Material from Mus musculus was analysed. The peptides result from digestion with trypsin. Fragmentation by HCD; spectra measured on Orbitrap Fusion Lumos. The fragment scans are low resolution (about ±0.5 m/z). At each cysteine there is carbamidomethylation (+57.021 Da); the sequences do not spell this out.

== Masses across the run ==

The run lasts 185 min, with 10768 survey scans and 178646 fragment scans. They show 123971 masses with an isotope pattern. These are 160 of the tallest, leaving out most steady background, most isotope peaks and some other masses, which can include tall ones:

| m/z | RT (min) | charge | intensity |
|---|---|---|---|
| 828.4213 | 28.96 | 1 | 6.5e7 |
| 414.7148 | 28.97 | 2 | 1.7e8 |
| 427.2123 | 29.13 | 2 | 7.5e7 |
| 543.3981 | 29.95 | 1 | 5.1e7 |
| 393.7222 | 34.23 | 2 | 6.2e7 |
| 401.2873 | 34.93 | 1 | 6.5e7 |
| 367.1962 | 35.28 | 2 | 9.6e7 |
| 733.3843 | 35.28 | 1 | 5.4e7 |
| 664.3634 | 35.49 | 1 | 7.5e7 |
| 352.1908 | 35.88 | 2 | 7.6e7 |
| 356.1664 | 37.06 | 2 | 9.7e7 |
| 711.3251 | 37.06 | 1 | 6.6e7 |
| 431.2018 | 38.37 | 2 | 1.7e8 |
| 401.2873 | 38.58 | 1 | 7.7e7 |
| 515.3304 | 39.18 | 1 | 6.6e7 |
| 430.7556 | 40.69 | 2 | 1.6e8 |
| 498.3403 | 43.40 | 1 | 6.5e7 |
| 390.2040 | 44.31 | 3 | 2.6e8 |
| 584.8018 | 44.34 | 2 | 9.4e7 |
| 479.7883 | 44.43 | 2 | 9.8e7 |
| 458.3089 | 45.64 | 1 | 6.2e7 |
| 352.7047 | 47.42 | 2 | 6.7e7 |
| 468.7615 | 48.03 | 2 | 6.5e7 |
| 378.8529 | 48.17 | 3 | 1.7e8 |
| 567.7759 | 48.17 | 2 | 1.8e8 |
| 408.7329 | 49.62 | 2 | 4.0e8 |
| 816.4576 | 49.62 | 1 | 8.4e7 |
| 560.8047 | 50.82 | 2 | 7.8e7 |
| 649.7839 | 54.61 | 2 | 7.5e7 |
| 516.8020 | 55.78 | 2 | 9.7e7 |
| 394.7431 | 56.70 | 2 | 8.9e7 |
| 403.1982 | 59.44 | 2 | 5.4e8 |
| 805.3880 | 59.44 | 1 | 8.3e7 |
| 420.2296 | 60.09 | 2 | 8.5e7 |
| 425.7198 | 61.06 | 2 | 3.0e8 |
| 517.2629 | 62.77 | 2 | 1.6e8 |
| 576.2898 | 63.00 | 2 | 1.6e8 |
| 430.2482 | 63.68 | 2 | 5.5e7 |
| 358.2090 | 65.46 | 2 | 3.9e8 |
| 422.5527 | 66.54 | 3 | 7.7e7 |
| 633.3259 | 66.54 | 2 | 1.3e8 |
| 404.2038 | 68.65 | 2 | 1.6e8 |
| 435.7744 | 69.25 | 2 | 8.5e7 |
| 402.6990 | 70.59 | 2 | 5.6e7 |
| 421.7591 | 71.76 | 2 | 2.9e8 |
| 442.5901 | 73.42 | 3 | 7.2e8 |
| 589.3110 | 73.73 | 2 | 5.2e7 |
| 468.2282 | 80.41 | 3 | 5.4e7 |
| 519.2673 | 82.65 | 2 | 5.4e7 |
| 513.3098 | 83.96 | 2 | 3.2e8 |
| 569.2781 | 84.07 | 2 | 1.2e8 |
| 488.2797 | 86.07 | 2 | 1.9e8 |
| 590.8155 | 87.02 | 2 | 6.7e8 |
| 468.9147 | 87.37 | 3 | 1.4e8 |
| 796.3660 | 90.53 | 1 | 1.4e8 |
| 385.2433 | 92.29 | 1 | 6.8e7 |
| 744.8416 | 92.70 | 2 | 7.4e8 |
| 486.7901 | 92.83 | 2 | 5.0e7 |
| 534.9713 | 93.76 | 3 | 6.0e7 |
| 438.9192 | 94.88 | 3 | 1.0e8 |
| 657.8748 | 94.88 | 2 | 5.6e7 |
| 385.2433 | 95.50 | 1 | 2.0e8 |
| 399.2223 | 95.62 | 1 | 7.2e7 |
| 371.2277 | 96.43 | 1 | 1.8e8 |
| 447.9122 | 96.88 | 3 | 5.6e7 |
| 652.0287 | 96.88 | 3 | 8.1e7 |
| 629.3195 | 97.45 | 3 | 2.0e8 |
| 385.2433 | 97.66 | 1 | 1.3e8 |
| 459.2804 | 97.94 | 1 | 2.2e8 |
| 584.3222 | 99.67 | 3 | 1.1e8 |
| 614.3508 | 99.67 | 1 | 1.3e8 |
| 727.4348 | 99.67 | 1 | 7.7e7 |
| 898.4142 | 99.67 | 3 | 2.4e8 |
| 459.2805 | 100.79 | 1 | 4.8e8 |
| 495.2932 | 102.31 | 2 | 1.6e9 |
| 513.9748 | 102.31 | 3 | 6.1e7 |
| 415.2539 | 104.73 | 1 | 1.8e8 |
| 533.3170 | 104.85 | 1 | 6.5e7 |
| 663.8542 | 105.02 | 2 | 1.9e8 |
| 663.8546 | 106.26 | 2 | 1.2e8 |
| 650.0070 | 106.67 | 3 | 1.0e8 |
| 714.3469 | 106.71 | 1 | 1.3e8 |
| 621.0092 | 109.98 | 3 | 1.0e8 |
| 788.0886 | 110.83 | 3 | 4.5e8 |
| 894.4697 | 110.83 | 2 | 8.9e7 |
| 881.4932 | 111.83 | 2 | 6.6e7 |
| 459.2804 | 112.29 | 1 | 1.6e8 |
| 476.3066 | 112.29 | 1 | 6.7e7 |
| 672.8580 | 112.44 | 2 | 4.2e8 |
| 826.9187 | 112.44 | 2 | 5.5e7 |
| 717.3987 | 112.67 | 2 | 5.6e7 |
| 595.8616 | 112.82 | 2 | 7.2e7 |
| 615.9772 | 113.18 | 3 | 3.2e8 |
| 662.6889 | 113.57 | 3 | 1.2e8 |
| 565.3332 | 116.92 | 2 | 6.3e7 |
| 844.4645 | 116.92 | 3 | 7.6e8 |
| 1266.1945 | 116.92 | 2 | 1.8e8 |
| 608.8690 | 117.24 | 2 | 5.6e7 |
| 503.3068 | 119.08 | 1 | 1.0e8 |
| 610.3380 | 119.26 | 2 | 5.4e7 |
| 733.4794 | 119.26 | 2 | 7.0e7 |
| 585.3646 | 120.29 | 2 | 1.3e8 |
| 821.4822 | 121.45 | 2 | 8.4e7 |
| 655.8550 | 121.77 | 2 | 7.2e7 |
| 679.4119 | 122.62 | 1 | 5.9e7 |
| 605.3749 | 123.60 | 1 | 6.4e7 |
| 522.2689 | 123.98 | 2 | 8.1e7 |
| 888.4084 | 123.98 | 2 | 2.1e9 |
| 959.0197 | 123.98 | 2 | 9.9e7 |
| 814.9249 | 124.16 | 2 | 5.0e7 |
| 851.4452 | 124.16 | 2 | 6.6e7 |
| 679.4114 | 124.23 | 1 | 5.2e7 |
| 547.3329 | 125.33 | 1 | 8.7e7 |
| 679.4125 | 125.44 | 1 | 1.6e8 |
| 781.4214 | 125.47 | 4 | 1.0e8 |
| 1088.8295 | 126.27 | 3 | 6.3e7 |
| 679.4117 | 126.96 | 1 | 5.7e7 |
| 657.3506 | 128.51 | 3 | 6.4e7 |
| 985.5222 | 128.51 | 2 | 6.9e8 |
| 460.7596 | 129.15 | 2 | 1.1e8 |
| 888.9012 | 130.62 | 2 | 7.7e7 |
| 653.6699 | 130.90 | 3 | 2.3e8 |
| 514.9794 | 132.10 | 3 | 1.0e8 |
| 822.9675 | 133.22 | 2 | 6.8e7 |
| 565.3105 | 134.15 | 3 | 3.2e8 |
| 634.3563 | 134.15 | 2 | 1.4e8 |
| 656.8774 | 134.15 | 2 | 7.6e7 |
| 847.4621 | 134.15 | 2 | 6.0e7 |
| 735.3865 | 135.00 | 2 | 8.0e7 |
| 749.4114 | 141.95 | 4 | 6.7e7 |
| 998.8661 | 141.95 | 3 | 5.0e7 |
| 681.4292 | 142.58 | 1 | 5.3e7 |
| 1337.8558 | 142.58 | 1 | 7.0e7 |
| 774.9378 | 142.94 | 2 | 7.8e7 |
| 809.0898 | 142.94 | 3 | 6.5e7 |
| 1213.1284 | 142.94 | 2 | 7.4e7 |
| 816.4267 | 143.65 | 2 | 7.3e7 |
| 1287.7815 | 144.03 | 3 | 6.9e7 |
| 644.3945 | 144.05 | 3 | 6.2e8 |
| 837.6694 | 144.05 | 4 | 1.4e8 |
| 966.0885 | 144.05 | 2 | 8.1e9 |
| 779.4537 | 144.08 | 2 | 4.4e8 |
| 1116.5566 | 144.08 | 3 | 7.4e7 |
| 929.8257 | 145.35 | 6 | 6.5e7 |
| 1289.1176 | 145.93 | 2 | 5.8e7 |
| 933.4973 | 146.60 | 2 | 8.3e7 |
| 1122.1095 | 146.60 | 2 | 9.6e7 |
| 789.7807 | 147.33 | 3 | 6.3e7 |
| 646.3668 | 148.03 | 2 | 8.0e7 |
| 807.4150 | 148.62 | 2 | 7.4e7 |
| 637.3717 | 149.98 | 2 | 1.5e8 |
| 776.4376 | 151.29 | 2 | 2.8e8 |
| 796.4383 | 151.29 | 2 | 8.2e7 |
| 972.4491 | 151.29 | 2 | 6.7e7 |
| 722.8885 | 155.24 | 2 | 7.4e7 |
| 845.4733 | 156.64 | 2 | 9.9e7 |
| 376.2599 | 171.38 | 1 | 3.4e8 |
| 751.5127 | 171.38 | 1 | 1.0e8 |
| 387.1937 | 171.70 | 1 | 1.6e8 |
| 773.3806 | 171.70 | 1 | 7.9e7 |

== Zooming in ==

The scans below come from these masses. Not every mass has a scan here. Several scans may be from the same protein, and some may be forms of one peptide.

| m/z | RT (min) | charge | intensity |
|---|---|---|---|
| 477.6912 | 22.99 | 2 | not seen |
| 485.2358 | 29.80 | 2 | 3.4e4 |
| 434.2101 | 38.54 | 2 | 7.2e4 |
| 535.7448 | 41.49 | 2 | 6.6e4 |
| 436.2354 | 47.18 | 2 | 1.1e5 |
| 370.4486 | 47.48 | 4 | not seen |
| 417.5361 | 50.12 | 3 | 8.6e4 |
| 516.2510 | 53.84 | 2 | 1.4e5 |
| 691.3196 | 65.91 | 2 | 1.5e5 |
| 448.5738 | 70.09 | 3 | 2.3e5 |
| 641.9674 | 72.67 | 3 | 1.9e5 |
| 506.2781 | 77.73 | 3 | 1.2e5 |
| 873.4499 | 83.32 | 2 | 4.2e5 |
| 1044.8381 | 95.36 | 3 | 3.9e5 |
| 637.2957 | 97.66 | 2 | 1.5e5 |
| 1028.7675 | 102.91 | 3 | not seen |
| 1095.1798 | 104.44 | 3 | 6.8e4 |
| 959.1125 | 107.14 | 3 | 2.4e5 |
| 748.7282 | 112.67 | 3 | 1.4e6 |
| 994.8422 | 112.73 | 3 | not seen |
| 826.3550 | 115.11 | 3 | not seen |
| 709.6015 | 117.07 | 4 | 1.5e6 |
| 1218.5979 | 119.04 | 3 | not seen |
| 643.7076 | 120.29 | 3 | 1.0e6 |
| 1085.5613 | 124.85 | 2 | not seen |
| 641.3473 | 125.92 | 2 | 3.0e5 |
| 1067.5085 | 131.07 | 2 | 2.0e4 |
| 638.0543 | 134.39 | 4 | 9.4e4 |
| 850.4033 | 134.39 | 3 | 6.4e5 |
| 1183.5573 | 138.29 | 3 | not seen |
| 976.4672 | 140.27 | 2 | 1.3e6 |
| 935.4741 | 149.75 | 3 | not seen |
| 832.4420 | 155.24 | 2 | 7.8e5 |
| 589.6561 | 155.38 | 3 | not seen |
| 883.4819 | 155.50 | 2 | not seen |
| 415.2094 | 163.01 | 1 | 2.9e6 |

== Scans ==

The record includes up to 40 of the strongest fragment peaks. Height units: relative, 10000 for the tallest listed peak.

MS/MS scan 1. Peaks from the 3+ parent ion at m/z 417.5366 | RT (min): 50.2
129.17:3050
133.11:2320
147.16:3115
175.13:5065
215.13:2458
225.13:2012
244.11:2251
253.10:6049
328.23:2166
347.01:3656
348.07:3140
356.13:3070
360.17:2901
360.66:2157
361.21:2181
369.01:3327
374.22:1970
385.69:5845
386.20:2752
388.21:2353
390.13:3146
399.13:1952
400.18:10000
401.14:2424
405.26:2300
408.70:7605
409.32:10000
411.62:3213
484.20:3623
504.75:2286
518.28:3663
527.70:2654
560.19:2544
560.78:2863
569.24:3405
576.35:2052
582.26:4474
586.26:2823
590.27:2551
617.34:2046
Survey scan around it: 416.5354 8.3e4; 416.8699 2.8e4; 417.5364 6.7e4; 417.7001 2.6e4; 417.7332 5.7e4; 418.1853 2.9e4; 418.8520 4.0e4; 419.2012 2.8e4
Putative peptide: AGSVATCQAVMR (fairly high, 95%)
From: Pre-mRNA-processing factor 6 (Prpf6, Q91YR7)
Fragment assignments: b2 129.17 | y1 175.13 | b6 2+ 244.11 | b5 386.20 | b8 2+ or y3-NH3 388.21 | y3 405.26 | prec-H2O 3+ 411.62 | y9 2+ 518.28 | y5-H2O 586.26 | y11 2+ 590.27

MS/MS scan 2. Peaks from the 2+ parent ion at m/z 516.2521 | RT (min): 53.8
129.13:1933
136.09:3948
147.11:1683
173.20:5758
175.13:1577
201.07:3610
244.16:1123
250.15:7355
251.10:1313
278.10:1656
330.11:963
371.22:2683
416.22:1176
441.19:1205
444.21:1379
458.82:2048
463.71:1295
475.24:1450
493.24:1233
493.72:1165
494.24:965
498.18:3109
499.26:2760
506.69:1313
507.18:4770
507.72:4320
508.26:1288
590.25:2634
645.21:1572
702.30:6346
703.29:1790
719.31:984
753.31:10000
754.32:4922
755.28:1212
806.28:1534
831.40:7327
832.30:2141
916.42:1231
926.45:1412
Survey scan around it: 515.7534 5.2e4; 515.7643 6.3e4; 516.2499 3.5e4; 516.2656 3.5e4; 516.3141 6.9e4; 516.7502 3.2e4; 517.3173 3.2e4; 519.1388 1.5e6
Putative peptide: SLEGGGCPVR (high, 99%)
From: FH1/FH2 domain-containing protein 1 (Fhod1, Q6P9Q4)
Fragment assignments: a2 173.20 | y1 175.13 | b2 201.07 | b3 330.11 | y3 371.22 | y8 2+ or a5 416.22 | b5 444.21 | prec-H2O 2+ 507.18 | y6 645.21 | y7 702.30 | y7 isotope 703.29 | y8 831.40 | y8 isotope 832.30 | y9-H2O 926.45

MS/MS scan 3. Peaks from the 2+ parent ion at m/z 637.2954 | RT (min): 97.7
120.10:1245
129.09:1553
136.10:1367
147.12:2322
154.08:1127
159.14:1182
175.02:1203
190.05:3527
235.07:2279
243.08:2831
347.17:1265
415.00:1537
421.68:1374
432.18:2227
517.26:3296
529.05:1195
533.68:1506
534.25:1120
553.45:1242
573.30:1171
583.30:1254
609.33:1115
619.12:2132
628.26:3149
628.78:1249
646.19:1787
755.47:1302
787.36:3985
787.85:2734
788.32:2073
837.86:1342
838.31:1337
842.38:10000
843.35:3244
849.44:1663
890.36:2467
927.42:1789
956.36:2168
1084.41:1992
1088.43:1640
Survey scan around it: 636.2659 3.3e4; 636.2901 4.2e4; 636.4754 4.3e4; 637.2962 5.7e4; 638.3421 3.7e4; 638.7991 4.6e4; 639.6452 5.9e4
Putative peptide: [Acetyl]-M[Oxidation]QNPVEGLDGR (high, 99%)
From: L antigen family member 3 (Ctag2l1, A3KG45)
Fragment assignments: y1 175.02 | b1 190.05 | y3 347.17 | y8 2+ 421.68 | b3 432.18 | y5 517.26 | b4 529.05 | y6 646.19 | y8 842.38 | y8 isotope 843.35 | b8 927.42 | y9 956.36 | y10 1084.41

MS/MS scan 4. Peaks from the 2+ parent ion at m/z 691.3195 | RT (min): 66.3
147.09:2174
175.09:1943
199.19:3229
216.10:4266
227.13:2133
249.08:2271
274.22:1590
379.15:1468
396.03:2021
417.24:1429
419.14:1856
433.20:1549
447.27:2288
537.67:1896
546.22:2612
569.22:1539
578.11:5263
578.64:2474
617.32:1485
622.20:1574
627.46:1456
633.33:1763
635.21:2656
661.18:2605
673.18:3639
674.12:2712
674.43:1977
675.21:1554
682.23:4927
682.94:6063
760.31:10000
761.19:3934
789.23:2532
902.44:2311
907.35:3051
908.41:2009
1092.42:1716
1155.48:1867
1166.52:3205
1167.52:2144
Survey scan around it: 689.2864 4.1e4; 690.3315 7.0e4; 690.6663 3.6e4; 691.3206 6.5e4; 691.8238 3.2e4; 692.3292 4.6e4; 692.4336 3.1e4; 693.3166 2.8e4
Putative peptide: LLTM[Oxidation]M[Oxidation]PTEEER (high, 98%)
From: FH1/FH2 domain-containing protein 1 (Fhod1, Q6P9Q4)
Fragment assignments: y1 175.09 | a2 199.19 | b2 227.13 | y3 433.20 | a4 447.27 | y9 2+ 578.11 | b5 622.20 | prec-H2O 2+ 682.23 | y6 760.31 | y6 isotope 761.19 | y7 907.35 | y7 isotope 908.41 | y9 1155.48

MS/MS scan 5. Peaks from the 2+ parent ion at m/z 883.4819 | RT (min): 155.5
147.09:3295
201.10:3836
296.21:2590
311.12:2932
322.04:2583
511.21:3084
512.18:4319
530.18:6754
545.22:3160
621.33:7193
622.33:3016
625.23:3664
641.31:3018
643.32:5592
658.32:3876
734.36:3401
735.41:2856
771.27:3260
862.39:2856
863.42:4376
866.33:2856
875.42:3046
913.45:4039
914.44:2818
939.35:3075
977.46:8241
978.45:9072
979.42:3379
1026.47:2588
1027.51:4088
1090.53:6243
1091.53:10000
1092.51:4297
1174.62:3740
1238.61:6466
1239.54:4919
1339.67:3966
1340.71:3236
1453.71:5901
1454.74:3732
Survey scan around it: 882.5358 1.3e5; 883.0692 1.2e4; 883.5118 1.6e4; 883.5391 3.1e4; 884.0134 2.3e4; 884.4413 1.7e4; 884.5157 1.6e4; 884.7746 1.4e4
Putative peptide: ISINTFLDQLSLVM[Oxidation]R (high, 99%)
From: L antigen family member 3 (Ctag2l1, A3KG45)
Fragment assignments: b2 201.10 | b3-H2O 296.21 | y2 322.04 | b5-H2O 511.21 | b5-NH3 512.18 | y5 621.33 | y5 isotope 622.33 | b6-H2O 658.32 | y6 734.36 | y7 862.39 | prec-NH3 2+ 875.42 | y8 977.46 | y9 1090.53

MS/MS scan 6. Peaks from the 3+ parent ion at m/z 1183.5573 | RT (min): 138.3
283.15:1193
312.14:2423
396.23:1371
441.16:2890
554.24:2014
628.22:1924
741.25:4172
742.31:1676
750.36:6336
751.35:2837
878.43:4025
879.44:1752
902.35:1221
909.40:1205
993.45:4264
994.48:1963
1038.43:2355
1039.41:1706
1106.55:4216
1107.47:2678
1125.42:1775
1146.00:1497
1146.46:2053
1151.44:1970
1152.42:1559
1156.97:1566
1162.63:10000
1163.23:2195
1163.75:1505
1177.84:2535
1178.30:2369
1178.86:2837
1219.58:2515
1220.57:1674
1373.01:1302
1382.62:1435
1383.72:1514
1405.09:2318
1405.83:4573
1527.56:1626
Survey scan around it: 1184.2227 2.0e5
Putative peptide: LPGQTEDPAELM[Oxidation]LDNYDTM[Oxidation]YLLDQPVIEHR (fairly high, 90%)
From: Ribosomal biogenesis protein LAS1L (Las1l, A2BE28)
Fragment assignments: y2 312.14 | b4 396.23 | y3 441.16 | y4 554.24 | b7 741.25 | b7 isotope 742.31 | y6 750.36 | y6 isotope 751.35 | y7 878.43 | y7 isotope 879.44 | b16 2+ 902.35 | b9 909.40 | y8 993.45 | y8 isotope 994.48 | b10 1038.43 | b10 isotope 1039.41 | y9 1106.55 | y9 isotope 1107.47 | y29 3+ 1146.00 | b11 1151.44 | b11 isotope 1152.42 | b20-H2O 2+ or b20-NH3 2+ 1156.97 | prec-H2O 3+ 1177.84 | y10 1219.58 | y10 isotope 1220.57 | y11 1382.62 | y23 2+ 1405.09

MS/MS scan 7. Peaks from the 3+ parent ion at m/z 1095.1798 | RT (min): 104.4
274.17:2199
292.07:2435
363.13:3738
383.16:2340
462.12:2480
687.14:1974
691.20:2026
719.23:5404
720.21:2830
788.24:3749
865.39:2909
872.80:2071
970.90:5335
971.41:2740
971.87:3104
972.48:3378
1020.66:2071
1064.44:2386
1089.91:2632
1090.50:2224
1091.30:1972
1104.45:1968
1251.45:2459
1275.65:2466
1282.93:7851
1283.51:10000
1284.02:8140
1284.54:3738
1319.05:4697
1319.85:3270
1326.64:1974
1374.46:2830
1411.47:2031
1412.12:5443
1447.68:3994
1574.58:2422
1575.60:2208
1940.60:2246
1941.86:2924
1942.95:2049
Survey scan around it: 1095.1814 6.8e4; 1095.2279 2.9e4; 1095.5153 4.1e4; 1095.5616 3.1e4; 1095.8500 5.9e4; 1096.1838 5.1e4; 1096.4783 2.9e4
Putative peptide: FSGVAGEAPNNLSVPVAVGSGPGQGDTDNHASM[Oxidation]K (fairly high, 90%)
From: FH1/FH2 domain-containing protein 1 (Fhod1, Q6P9Q4)
Fragment assignments: b3-H2O 274.17 | b3 292.07 | y3-H2O or a4 363.13 | b5 462.12 | y13 2+ 687.14 | a8 691.20 | b8 719.23 | b8 isotope 720.21 | y16 2+ or a9 788.24 | y18 2+ 872.80 | y20 2+ 970.90 | y21 2+ 1020.66 | y22 2+ 1064.44 | y26 2+ 1283.51 | y27 2+ 1319.05 | b14-NH3 1326.64 | y28-H2O 2+ or y28-NH3 2+ 1374.46 | y29 2+ 1412.12 | y16 1574.58 | y16 isotope 1575.60 | y20 1940.60

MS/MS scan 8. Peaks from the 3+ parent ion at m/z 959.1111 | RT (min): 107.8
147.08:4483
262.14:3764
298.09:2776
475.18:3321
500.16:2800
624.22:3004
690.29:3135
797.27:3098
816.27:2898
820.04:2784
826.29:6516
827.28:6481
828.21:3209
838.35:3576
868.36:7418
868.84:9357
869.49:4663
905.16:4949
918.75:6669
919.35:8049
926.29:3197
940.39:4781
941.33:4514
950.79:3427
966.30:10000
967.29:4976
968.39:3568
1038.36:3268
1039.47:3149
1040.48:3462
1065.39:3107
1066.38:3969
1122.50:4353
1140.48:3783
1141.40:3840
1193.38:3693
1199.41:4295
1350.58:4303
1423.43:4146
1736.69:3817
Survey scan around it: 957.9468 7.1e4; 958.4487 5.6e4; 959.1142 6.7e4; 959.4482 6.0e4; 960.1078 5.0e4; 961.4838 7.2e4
Putative peptide: LPADSENVLVTPSQDDQVEM[Oxidation]SQNVDK via the M+1 peak (fairly high, 90%)
From: TP53-binding protein 1 (Tp53bp1, P70399)
Fragment assignments: y1 147.08 | y2 262.14 | b6-H2O 2+ 298.09 | y4 475.18 | y6 690.29 | y14 2+ 820.04 | b8 826.29 | y15 2+ 868.84 | b17 2+ 905.16 | y16 2+ 919.35 | y8 966.30 | y8 isotope 967.29 | b10 1038.36 | y9 1065.39 | b11-NH3 or y20-H2O 2+ 1122.50 | y10 1193.38 | y12 1423.43

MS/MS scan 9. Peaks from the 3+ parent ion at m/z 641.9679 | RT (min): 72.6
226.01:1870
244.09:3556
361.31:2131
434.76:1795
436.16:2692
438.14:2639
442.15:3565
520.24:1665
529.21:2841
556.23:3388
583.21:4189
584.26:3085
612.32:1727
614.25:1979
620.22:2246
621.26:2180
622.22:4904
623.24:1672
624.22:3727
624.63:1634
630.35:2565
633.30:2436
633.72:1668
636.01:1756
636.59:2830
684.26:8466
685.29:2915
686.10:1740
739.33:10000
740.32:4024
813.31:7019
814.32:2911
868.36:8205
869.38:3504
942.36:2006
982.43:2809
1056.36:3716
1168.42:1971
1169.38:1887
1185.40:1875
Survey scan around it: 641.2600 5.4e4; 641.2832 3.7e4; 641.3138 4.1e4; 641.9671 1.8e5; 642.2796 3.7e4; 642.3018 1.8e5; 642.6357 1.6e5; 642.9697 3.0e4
Putative peptide: ARVDPTVENEETFM[Oxidation]NR (high, 99%)
From: Mortality factor 4-like protein 1 (Morf4l1, P60762)
Fragment assignments: b8 2+ 434.76 | y3 436.16 | b4 442.15 | y8 2+ 529.21 | b10 2+ 556.23 | y4 583.21 | b6-H2O 622.22 | y10-H2O 2+ 633.72 | prec-H2O 3+ 636.01 | y5 684.26 | y5 isotope 685.29 | b7 739.33 | b7 isotope 740.32 | y6 813.31 | y6 isotope 814.32 | b8 868.36 | b8 isotope 869.38 | y7 942.36 | b9 982.43 | y8 1056.36 | y9-NH3 1168.42 | y9 1185.40

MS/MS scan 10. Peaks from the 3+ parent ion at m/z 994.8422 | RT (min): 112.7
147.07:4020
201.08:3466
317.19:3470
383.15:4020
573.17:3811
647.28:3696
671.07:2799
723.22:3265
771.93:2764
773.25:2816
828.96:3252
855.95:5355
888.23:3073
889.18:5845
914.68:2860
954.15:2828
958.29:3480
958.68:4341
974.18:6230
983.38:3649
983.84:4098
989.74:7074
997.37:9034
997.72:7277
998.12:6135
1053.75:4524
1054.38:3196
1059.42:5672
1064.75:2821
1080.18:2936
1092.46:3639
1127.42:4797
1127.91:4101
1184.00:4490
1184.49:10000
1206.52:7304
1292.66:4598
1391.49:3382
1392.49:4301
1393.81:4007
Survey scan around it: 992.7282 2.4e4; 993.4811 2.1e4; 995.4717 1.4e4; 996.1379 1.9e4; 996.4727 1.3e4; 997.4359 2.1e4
Putative peptide: SLVANAHPQQVM[Oxidation]VQQEFTANDSILAVR (fairly high, 90%)
From: L antigen family member 3 (Ctag2l1, A3KG45)
Fragment assignments: b2 201.08 | b11 2+ 573.17 | y7 or b8-NH3 773.25 | b16 2+ 889.18 | y9 958.68 | y10 1059.42 | y11 or b22 2+ 1206.52 | b12 1292.66 | y25 2+ or b13 1391.49

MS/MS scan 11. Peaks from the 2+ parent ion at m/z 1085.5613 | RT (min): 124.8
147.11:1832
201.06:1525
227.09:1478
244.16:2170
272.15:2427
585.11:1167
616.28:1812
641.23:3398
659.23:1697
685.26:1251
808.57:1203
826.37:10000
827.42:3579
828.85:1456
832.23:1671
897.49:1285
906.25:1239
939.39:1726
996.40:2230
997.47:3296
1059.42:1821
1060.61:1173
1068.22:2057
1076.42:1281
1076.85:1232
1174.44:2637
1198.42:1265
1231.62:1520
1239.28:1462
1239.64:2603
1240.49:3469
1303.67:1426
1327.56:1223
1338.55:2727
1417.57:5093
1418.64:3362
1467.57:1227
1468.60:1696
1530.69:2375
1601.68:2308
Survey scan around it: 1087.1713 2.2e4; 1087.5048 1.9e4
Putative peptide: LSVFQQEVDQGLPLSQEPR (high, 99%)
From: Centromere protein T (Cenpt, Q3TJM4)
Fragment assignments: b2 201.06 | y2 or a3 272.15 | y5 616.28 | b6-H2O 685.26 | y7 826.37 | y7 isotope 827.42 | b7 832.23 | y8 939.39 | y9 996.40 | prec-H2O 2+ 1076.42 | b10 1174.44 | b11 1231.62 | y11 1239.64 | b12-NH3 1327.56 | y12 1338.55 | y13 1467.57

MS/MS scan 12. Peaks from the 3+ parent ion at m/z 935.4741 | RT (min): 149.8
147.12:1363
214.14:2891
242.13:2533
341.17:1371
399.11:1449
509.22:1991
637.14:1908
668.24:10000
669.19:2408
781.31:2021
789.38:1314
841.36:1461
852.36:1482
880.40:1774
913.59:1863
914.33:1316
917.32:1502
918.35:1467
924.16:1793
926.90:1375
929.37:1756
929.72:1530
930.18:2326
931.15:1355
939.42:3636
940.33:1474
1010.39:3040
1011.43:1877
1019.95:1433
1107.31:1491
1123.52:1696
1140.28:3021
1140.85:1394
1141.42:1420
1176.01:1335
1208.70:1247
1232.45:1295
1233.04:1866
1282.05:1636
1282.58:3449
Putative peptide: QLVNAGALLQDLEDNSLASALPGDSHR (high, 99%)
From: Centromere protein T (Cenpt, Q3TJM4)
Fragment assignments: a2 214.14 | b2 242.13 | b3 341.17 | y3 399.11 | b5-NH3 509.22 | y6 668.24 | y6 isotope 669.19 | y7 781.31 | y16 2+ or b16 2+ 841.36 | y8 852.36 | b9 880.40 | prec-H2O 3+ 929.37 | y9 939.42 | y9 isotope 940.33 | y10 1010.39 | y10 isotope 1011.43 | y19 2+ 1019.95 | y11 or b11 1123.52 | y22 2+ 1140.28 | y23 2+ 1176.01 | y24 2+ 1233.04 | y25 2+ 1282.58

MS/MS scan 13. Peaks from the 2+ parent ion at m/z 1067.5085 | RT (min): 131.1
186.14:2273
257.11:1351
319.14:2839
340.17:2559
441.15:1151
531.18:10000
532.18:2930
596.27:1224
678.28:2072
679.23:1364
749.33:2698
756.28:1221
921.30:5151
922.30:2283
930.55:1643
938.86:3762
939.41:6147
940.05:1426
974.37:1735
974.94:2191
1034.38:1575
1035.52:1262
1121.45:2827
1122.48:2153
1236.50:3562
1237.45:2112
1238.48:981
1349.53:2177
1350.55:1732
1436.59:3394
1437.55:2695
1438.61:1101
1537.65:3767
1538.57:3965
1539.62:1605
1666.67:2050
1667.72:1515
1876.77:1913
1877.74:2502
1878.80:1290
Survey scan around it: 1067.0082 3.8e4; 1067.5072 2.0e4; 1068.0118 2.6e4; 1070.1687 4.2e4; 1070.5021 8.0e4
Putative peptide: unidentified

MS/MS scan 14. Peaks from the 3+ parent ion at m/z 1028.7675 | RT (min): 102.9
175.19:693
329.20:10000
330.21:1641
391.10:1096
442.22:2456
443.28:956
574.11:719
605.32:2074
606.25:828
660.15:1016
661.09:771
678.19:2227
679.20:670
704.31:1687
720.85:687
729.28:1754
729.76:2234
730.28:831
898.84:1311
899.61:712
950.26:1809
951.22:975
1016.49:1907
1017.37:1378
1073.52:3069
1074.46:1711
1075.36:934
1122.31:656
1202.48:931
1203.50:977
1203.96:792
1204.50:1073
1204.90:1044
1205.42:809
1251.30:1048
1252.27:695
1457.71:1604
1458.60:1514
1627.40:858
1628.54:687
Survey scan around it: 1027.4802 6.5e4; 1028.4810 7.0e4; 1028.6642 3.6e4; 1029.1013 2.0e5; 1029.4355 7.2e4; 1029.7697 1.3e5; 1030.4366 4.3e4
Putative peptide: TCETGEPM[Oxidation]EAETCDPGTEGPSQVYLPGR (high, 99%)
From: Glutamate-rich WD repeat-containing protein 1 (Grwd1, Q810D6)
Fragment assignments: y1 175.19 | y3 329.20 | b3 391.10 | y4 442.22 | y4 isotope 443.28 | y5 605.32 | y5 isotope 606.25 | b6-H2O 660.15 | b6 678.19 | b6 isotope 679.20 | y6 704.31 | y14 2+ 729.76 | y9 1016.49 | y10 1073.52 | y10 isotope 1074.46 | b10 1122.31 | y11 1202.48 | y22 2+ 1204.50 | b11 1251.30 | b11 isotope 1252.27 | y14 1457.71 | y14 isotope 1458.60 | b14 1627.40 | b14 isotope 1628.54

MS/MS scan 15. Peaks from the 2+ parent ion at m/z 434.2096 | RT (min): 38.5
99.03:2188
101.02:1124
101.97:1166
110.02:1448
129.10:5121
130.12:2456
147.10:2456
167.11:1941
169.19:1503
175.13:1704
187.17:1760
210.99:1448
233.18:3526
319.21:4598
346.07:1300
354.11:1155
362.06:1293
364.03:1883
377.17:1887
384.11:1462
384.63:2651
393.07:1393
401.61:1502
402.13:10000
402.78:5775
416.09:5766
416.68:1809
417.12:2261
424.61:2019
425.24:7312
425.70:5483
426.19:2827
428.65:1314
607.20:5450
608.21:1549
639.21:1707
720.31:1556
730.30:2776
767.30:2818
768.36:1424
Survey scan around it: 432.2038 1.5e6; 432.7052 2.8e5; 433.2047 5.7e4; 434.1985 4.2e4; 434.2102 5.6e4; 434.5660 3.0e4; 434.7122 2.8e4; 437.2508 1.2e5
Putative peptide: M[Oxidation]ITETEK (high, 98%)
From: FH1/FH2 domain-containing protein 1 (Fhod1, Q6P9Q4)
Fragment assignments: y1-H2O 129.10 | y1 147.10 | a2 233.18 | b3 362.06 | y3 377.17 | prec-H2O 2+ 425.24 | y5 607.20 | y5 isotope 608.21 | y6 720.31

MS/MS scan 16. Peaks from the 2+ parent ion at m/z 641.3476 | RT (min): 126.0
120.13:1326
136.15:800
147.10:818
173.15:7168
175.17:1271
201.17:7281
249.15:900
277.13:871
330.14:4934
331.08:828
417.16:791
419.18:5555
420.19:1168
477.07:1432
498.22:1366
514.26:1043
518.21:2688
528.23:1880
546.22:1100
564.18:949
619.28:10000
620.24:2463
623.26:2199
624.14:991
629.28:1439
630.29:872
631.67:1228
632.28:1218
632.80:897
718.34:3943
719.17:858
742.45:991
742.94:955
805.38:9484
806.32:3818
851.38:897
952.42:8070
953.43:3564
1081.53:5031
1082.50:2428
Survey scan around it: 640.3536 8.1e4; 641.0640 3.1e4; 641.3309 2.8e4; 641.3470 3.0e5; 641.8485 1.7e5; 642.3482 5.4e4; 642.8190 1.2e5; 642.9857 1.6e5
Putative peptide: SLEFSVTVPFR (high, 99%)
From: L antigen family member 3 (Ctag2l1, A3KG45)
Fragment assignments: F immonium 120.13 | a2 173.15 | y1 175.17 | b2 201.17 | b3 330.14 | y3 419.18 | y3 isotope 420.19 | b4 477.07 | y4 518.21 | b5-H2O 546.22 | b5 564.18 | y5 619.28 | y5 isotope 620.24 | prec-H2O 2+ 632.28 | y6 718.34 | y6 isotope 719.17 | y7 805.38 | y7 isotope 806.32 | y8 952.42 | y8 isotope 953.43 | y9 1081.53 | y9 isotope 1082.50

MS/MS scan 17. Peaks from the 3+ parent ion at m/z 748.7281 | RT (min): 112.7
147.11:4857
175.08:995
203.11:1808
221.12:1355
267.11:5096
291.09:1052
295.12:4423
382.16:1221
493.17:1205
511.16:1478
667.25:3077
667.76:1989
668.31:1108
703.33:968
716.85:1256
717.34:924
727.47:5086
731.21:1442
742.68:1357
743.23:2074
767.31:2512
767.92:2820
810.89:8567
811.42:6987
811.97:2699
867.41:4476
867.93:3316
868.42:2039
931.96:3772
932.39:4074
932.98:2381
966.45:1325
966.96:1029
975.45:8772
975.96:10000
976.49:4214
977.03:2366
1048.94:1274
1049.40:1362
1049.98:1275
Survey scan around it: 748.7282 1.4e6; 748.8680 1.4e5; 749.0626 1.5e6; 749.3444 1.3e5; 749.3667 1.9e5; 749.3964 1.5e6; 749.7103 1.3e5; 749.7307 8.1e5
Putative peptide: M[Oxidation]FSELSTVGSTGIRPTYILR (fairly high, 90%)
From: Ribosomal biogenesis protein LAS1L (Las1l, A2BE28)
Fragment assignments: y1 175.08 | a2 267.11 | b2 295.12 | b3 382.16 | b4-H2O 493.17 | b4 511.16 | y12 2+ 667.25 | y13 2+ 716.85 | prec-H2O 3+ 742.68 | y14 2+ 767.92 | y15 2+ 810.89 | y16 2+ 867.41 | y17 2+ 932.39 | y18 2+ 975.96 | y19 2+ 1049.40

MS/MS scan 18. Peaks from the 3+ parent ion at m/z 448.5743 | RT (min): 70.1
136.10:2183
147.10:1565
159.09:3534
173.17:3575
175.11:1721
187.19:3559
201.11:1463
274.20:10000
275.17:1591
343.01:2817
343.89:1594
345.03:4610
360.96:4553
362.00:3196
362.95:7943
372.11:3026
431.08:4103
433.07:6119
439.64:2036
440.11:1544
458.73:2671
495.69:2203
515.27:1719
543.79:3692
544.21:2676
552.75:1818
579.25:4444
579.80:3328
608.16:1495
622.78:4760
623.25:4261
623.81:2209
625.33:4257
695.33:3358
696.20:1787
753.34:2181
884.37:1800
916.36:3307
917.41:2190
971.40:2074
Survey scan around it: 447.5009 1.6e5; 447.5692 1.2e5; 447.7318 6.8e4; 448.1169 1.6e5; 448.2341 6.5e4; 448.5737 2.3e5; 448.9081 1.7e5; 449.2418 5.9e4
Putative peptide: VSAGIYQHVDVR (high, 99%)
From: Transcription elongation factor SPT6 (Supt6h, Q62383)
Fragment assignments: Y immonium 136.10 | a2 159.09 | y1 175.11 | b2 187.19 | y2 274.20 | y9 3+ 362.95 | y7 2+ 458.73 | y8 2+ 515.27 | y9 2+ 543.79 | y10 2+ 579.25 | y11 2+ 622.78 | y5 625.33 | y6 753.34 | y7 916.36 | y7 isotope 917.41

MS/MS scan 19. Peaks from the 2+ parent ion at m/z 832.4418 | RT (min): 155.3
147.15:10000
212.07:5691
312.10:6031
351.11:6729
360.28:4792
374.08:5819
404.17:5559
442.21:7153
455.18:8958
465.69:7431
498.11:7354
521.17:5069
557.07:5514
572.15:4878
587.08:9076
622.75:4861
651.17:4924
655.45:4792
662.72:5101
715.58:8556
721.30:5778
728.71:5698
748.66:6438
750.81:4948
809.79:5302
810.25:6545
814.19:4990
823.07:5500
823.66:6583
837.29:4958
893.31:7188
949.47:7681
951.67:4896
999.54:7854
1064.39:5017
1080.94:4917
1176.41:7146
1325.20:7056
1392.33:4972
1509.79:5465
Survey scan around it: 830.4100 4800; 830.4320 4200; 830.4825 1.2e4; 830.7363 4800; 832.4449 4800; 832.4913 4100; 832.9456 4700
Putative peptide: FPEILDLAPFCTLK (low, 55%)
From: Ubiquitin carboxyl-terminal hydrolase 16 (Usp16, Q99LG0), if the peptide is right
Fragment assignments: y1 147.15 | b3 374.08 | y4 521.17 | b6 715.58 | prec-H2O 2+ 823.66 | y8 949.47 | y9 1064.39

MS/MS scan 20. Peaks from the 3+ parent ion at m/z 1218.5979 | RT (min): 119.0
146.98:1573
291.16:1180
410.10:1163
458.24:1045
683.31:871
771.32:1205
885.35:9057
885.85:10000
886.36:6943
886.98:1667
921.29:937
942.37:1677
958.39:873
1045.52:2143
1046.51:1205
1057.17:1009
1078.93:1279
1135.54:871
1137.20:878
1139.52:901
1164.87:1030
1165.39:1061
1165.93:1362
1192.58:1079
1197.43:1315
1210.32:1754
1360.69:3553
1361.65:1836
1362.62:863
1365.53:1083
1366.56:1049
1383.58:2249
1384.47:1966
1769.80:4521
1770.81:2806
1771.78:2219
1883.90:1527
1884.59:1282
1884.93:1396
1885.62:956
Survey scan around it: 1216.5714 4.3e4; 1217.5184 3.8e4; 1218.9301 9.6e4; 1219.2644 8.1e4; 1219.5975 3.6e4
Putative peptide: APEPGSTGSASPVGSTPSTGSAPPTNPAFSSTGPASGLLR via the M+1 peak (low, 60%)
From: FH1/FH2 domain-containing protein 1 (Fhod1, Q6P9Q4), if the peptide is right
Fragment assignments: y4 458.24 | y18 2+ 885.85 | y19 2+ 921.29 | b11 942.37 | y10 958.39 | y11 1045.52 | y11 isotope 1046.51 | y24 2+ 1135.54 | y12 1192.58 | y14 1360.69 | y14 isotope 1361.65 | b16-H2O 1365.53 | b16-H2O isotope 1366.56 | b16 1383.58 | b16 isotope 1384.47 | y18 1769.80 | y18 isotope 1770.81 | b22 1883.90

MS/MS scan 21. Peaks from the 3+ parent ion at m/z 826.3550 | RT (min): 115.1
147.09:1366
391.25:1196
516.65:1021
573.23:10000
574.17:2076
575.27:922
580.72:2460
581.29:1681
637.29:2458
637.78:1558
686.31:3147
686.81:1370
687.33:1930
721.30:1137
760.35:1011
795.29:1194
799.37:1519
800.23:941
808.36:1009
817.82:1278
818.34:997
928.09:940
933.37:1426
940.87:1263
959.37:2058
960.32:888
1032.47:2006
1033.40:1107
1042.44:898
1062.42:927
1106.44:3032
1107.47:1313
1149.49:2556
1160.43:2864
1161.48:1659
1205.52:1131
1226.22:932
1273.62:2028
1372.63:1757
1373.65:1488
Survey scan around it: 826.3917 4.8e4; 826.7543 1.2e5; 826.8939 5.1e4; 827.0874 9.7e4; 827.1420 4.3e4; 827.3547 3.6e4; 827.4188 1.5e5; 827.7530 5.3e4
Putative peptide: GPDEAIEDGEEGSEDDAEWVVTK (low, 60%)
From: EH domain-containing protein 2 (Ehd2, Q8BH64), if the peptide is right
Fragment assignments: y1 147.09 | a8 799.37 | y9 1062.42 | b21-H2O 2+ 1106.44

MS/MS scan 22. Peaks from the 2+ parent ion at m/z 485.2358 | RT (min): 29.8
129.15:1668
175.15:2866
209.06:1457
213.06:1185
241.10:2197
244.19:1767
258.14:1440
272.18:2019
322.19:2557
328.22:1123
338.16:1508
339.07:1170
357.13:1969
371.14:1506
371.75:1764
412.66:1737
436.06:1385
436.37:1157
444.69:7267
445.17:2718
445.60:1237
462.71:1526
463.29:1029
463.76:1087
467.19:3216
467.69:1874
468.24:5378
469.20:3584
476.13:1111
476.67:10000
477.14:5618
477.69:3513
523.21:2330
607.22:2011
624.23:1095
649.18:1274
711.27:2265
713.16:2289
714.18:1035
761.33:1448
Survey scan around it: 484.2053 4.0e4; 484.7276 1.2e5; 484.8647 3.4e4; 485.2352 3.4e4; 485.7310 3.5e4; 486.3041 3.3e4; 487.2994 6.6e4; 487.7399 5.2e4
Putative peptide: EVQSTSYR (fairly high, 95%)
From: Uncharacterized protein C7orf57 homolog (Gm11992, Q5SS90)
Fragment assignments: y1 175.15 | y2 338.16 | b3 357.13 | y6 2+ 371.14 | prec-H2O 2+ 476.67 | prec-NH3 2+ 477.14

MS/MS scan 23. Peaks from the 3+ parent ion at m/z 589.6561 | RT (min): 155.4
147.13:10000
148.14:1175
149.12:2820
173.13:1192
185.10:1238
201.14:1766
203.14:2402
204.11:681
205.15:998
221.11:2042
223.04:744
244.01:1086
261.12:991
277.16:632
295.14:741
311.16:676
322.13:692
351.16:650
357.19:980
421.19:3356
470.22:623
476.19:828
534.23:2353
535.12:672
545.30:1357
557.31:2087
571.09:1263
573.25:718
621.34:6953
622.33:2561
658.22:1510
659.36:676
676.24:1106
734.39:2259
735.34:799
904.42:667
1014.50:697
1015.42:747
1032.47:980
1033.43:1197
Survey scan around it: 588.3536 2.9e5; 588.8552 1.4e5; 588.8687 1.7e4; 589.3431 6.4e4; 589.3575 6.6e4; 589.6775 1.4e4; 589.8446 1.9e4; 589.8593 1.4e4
Putative peptide: ISINTFLDQLSLVM[Oxidation]R via the M+1 peak (high, 99%)
From: L antigen family member 3 (Ctag2l1, A3KG45)
Fragment assignments: a2 173.13 | b2 201.14 | y5 2+ 311.16 | y2 322.13 | y3 421.19 | y4 534.23 | y4 isotope 535.12 | b10 2+ 573.25 | y5 621.34 | y5 isotope 622.33 | b6 676.24 | y6 734.39 | y6 isotope 735.34 | b8 904.42 | b9-H2O 1014.50 | b9-NH3 1015.42 | b9 1032.47

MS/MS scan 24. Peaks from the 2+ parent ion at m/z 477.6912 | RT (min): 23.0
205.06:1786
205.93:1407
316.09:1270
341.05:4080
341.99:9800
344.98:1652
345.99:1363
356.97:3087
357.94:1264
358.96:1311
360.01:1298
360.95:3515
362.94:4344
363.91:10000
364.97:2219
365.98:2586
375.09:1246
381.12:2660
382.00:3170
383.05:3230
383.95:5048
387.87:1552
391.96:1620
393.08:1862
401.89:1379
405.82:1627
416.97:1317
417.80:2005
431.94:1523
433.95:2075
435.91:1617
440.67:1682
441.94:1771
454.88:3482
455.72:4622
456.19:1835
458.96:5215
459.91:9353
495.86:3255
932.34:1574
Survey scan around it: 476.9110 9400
Putative peptide: no peptide assigned

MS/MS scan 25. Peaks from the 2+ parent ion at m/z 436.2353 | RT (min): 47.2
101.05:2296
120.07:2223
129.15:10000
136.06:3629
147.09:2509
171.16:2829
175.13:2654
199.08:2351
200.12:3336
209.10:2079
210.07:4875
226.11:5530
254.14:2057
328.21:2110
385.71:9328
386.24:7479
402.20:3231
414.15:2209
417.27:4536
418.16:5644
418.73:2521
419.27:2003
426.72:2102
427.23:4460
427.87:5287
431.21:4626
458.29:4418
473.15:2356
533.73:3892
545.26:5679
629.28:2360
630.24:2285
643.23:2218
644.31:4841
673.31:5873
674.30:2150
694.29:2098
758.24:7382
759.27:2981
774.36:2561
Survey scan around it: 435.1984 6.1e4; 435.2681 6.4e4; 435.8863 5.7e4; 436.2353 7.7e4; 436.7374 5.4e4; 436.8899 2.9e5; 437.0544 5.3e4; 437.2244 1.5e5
Putative peptide: TPQSPVSR (high, 99%)
From: FH1/FH2 domain-containing protein 1 (Fhod1, Q6P9Q4)
Fragment assignments: a2 171.16 | y1 175.13 | b2 199.08 | y7 2+ 385.71 | b4 414.15 | prec-H2O 2+ 427.23 | y4 458.29 | y5 545.26 | y6 673.31 | y6 isotope 674.30

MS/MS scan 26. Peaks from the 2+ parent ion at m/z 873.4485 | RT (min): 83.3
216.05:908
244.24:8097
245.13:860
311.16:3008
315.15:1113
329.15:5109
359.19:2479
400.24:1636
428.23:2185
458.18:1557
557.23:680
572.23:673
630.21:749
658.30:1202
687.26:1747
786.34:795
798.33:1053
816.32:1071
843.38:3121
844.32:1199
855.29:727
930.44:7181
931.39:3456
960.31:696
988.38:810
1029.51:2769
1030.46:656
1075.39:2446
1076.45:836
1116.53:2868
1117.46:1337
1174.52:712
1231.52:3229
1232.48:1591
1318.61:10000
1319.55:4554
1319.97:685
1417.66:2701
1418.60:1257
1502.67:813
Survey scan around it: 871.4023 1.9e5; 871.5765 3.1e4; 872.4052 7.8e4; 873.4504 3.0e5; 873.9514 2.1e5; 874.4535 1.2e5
Putative peptide: LSQVSDSVSGQTVVDPK (high, 99%)
From: Pre-mRNA-processing factor 6 (Prpf6, Q91YR7)
Fragment assignments: y2 244.24 | b3-H2O 311.16 | b3 329.15 | y3 359.19 | a4 400.24 | b4 428.23 | y4 458.18 | y5 557.23 | b6 630.21 | y6 658.30 | y7 786.34 | b8-H2O 798.33 | b8 816.32 | y8 843.38 | y8 isotope 844.32 | y9 930.44 | y9 isotope 931.39 | b10 960.31 | y10 1029.51 | y10 isotope 1030.46 | y11 1116.53 | y11 isotope 1117.46 | y12 1231.52 | y12 isotope 1232.48 | y13 1318.61 | y13 isotope 1319.55 | y14 1417.66 | y14 isotope 1418.60 | b15 1502.67

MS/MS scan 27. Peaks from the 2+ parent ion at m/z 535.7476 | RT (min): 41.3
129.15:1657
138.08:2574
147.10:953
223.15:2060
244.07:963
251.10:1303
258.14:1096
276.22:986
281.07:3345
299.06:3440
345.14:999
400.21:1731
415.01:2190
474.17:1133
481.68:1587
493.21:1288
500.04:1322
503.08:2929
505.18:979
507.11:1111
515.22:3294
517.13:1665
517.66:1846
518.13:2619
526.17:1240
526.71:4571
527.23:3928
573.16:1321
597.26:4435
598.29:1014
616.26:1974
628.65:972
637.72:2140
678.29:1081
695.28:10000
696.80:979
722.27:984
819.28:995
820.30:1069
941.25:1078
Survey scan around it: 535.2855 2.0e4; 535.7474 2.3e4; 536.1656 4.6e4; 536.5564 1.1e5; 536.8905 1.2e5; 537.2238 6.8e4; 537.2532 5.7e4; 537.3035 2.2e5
Putative peptide: SEQEPGGGPGR (fairly high, 90%)
From: Bromodomain-containing protein 1 (Brd1, G5E8P1)
Fragment assignments: y7 2+ 299.06 | b3 345.14 | b4 474.17 | y6 500.04 | prec-H2O 2+ 526.71 | y7 597.26 | y7 isotope 598.29

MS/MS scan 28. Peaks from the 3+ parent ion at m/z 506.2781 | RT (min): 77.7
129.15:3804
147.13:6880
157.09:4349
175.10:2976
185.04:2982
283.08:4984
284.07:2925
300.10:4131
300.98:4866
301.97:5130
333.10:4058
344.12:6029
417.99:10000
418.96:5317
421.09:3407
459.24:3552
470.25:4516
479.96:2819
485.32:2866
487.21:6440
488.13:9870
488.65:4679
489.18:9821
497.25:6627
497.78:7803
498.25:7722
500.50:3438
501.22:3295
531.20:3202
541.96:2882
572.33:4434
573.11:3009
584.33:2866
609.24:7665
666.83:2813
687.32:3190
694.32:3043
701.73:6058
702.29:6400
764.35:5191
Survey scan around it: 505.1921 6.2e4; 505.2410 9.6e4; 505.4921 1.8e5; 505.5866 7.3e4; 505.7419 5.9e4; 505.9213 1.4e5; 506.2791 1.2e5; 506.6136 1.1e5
Putative peptide: KSTAALEEDAQILK (medium, 80%)
From: Rho guanine nucleotide exchange factor 7 (Arhgef7, Q9ES28) (or a close relative), if the peptide is right
Fragment assignments: y1 147.13 | b5 459.24 | prec-H2O 3+ 500.50 | y4 501.22 | y5 or b6 572.33 | y6 687.32

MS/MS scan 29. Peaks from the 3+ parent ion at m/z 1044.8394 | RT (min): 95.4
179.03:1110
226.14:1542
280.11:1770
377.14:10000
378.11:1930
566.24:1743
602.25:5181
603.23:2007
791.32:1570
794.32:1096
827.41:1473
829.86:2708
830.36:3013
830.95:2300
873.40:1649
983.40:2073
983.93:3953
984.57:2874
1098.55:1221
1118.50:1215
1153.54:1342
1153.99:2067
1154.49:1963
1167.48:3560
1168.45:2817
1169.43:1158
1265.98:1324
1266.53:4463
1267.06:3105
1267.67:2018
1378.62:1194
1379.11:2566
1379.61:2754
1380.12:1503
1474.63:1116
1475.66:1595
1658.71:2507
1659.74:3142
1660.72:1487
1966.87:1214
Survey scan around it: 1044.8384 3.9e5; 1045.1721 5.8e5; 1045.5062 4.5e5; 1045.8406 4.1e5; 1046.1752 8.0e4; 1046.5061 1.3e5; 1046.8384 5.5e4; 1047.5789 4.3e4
Putative peptide: TPAQLAGHM[Oxidation]QTHLGGAAPPIPGDAPQPQPTC (fairly high, 90%)
From: Myc-associated zinc finger protein (Maz, A0A0U1RNL9)
Fragment assignments: y1 179.03 | y2 280.11 | y3 377.14 | y3 isotope 378.11 | y5 602.25 | y5 isotope 603.23 | b16 2+ 794.32 | y7 827.41 | b17 2+ 830.36 | b20 2+ 983.93 | b23 2+ 1118.50 | b24 2+ 1153.99 | y11 1167.48 | y11 isotope 1168.45 | b26 2+ 1266.53 | y25-H2O 2+ 1267.06 | b28 2+ 1379.11 | y14 1474.63 | b17 1658.71 | b17 isotope 1659.74

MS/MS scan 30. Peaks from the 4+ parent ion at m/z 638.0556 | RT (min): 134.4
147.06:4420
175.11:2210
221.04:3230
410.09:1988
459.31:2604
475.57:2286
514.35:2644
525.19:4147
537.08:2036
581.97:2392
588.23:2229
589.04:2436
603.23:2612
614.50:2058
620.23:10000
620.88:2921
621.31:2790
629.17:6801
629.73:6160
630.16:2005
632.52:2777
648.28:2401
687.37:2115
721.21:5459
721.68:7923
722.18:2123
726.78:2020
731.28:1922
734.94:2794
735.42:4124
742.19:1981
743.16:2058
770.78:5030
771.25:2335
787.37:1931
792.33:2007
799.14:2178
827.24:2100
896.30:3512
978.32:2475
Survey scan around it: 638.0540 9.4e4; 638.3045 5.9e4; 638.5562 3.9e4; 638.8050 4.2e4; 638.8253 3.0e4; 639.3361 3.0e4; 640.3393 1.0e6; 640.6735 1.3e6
Putative peptide: GPPLSEGEELVM[Oxidation]DEEAYVLYHR (fairly high, 90%)
From: Glutamate-rich WD repeat-containing protein 1 (Grwd1, Q810D6)
Fragment assignments: y1 175.11 | y12 3+ 514.35 | y4 588.23 | b7-H2O 620.23 | y5 687.37 | y11 2+ 721.68 | y12 2+ 770.78 | y20 3+ 799.14 | y13 2+ 827.24 | b9 896.30

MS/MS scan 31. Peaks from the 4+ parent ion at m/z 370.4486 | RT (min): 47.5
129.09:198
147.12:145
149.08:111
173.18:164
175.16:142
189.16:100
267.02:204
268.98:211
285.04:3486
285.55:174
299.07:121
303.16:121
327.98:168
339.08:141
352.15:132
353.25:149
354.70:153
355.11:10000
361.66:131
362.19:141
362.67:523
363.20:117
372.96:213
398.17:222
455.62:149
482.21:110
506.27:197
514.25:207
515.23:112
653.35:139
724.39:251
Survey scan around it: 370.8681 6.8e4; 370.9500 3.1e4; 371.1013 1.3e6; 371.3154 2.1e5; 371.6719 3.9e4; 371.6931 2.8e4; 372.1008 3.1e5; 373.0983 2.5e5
Putative peptide: AGGRGVAPEDPPSIR (fairly high, 90%)
From: Homeobox protein Nkx-3.1 (Nkx3-1, P97436)
Fragment assignments: b7 2+ 285.04

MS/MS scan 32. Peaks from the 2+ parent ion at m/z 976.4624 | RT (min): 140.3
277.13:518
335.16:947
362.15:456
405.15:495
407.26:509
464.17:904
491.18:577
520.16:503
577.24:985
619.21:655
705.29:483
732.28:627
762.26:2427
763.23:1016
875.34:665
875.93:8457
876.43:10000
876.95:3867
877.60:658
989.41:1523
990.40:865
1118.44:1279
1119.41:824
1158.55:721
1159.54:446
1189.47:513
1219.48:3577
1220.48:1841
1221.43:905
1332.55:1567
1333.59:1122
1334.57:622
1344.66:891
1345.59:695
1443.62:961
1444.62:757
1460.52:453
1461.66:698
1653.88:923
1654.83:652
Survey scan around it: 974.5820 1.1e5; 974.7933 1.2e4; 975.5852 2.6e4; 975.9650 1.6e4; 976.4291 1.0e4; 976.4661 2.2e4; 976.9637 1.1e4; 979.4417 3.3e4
Putative peptide: VDFEQLTENLGQLECR via the M+1 peak (fairly high, 90%)
From: FH1/FH2 domain-containing protein 1 (Fhod1, Q6P9Q4)
Fragment assignments: y2 335.16 | b3 362.15 | y3 464.17 | b4 491.18 | y4 577.24 | b5 619.21 | y5 705.29 | b6 732.28 | y6 762.26 | y6 isotope 763.23 | y7 875.34 | y8 989.41 | y8 isotope 990.40 | y9 1118.44 | y9 isotope 1119.41 | b10 1189.47 | y10 1219.48 | y10 isotope 1220.48 | y11 1332.55 | y11 isotope 1333.59 | y12-NH3 1443.62 | y12-NH3 isotope 1444.62 | y12 1460.52

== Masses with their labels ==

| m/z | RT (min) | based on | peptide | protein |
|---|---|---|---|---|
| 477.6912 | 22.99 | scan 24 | unknown | - |
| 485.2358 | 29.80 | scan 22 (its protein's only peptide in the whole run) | EVQSTSYR | Gm11992 (rests on one peptide) |
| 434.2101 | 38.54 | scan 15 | M[Oxidation]ITETEK | Fhod1 |
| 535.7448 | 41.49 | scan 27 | SEQEPGGGPGR | Brd1 |
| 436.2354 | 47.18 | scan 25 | TPQSPVSR | Fhod1 |
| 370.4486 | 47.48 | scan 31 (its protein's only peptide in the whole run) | AGGRGVAPEDPPSIR | Nkx3-1 (rests on one peptide) |
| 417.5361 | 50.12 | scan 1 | AGSVATCQAVMR | Prpf6 |
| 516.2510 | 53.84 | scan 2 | SLEGGGCPVR | Fhod1 |
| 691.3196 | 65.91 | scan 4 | LLTM[Oxidation]M[Oxidation]PTEEER | Fhod1 |
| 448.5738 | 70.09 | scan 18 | VSAGIYQHVDVR | Supt6h |
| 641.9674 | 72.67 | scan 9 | ARVDPTVENEETFM[Oxidation]NR | Morf4l1 |
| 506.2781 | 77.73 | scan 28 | KSTAALEEDAQILK (uncertain) | Arhgef7 (or a close relative), if the peptide is right |
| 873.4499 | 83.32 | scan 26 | LSQVSDSVSGQTVVDPK | Prpf6 |
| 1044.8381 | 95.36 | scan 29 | TPAQLAGHM[Oxidation]QTHLGGAAPPIPGDAPQPQPTC | Maz |
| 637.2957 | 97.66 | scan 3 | [Acetyl]-M[Oxidation]QNPVEGLDGR | Ctag2l1 |
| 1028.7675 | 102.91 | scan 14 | TCETGEPM[Oxidation]EAETCDPGTEGPSQVYLPGR | Grwd1 |
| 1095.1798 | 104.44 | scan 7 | FSGVAGEAPNNLSVPVAVGSGPGQGDTDNHASM[Oxidation]K | Fhod1 |
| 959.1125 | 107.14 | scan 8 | LPADSENVLVTPSQDDQVEM[Oxidation]SQNVDK via the M+1 peak | Tp53bp1 |
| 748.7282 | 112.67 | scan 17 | M[Oxidation]FSELSTVGSTGIRPTYILR | Las1l |
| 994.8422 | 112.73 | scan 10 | SLVANAHPQQVM[Oxidation]VQQEFTANDSILAVR | Ctag2l1 |
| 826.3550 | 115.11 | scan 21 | GPDEAIEDGEEGSEDDAEWVVTK (uncertain) | Ehd2, if the peptide is right |
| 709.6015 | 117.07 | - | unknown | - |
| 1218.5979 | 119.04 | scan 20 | APEPGSTGSASPVGSTPSTGSAPPTNPAFSSTGPASGLLR via the M+1 peak (uncertain) | Fhod1, if the peptide is right |
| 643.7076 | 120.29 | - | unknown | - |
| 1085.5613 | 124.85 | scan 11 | LSVFQQEVDQGLPLSQEPR | Cenpt |
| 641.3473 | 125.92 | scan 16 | SLEFSVTVPFR | Ctag2l1 |
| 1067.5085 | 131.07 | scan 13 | unknown | - |
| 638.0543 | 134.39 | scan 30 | GPPLSEGEELVM[Oxidation]DEEAYVLYHR | Grwd1 |
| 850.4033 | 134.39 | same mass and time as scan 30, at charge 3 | GPPLSEGEELVM[Oxidation]DEEAYVLYHR | Grwd1 |
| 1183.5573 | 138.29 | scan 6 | LPGQTEDPAELM[Oxidation]LDNYDTM[Oxidation]YLLDQPVIEHR | Las1l |
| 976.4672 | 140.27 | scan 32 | VDFEQLTENLGQLECR via the M+1 peak | Fhod1 |
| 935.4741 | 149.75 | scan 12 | QLVNAGALLQDLEDNSLASALPGDSHR | Cenpt |
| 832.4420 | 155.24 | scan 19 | FPEILDLAPFCTLK (uncertain) | Usp16, if the peptide is right |
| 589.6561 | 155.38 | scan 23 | ISINTFLDQLSLVM[Oxidation]R via the M+1 peak | Ctag2l1 |
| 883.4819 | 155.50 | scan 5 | ISINTFLDQLSLVM[Oxidation]R | Ctag2l1 |
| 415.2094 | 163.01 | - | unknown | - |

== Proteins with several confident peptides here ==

- Scans 1 and 26: 2 peptides of Pre-mRNA-processing factor 6 (Prpf6, Q91YR7). These scans cover residues 255-271 and 516-527 of its 941 residues.
- Scans 2, 4, 7, 15, 25 and 32: 6 peptides of FH1/FH2 domain-containing protein 1 (Fhod1, Q6P9Q4). These scans cover residues 370-379, 499-506, 768-778, 922-937 and 1046-1086 of its 1197 residues. Scan 20 may belong here too.
- Scans 3, 5, 10, 16 and 23: 4 peptides of L antigen family member 3 (Ctag2l1, A3KG45). These scans cover residues 1-11, 115-125, 136-162 and 173-187 of its 208 residues.
- Scans 6 and 17: 2 peptides of Ribosomal biogenesis protein LAS1L (Las1l, A2BE28). These scans cover residues 386-405 and 696-725 of its 776 residues.
- Scans 11 and 12: 2 peptides of Centromere protein T (Cenpt, Q3TJM4). These scans cover residues 160-178 and 218-244 of its 515 residues.
- Scans 14 and 30: 2 peptides of Glutamate-rich WD repeat-containing protein 1 (Grwd1, Q810D6). These scans cover residues 10-59 of its 446 residues.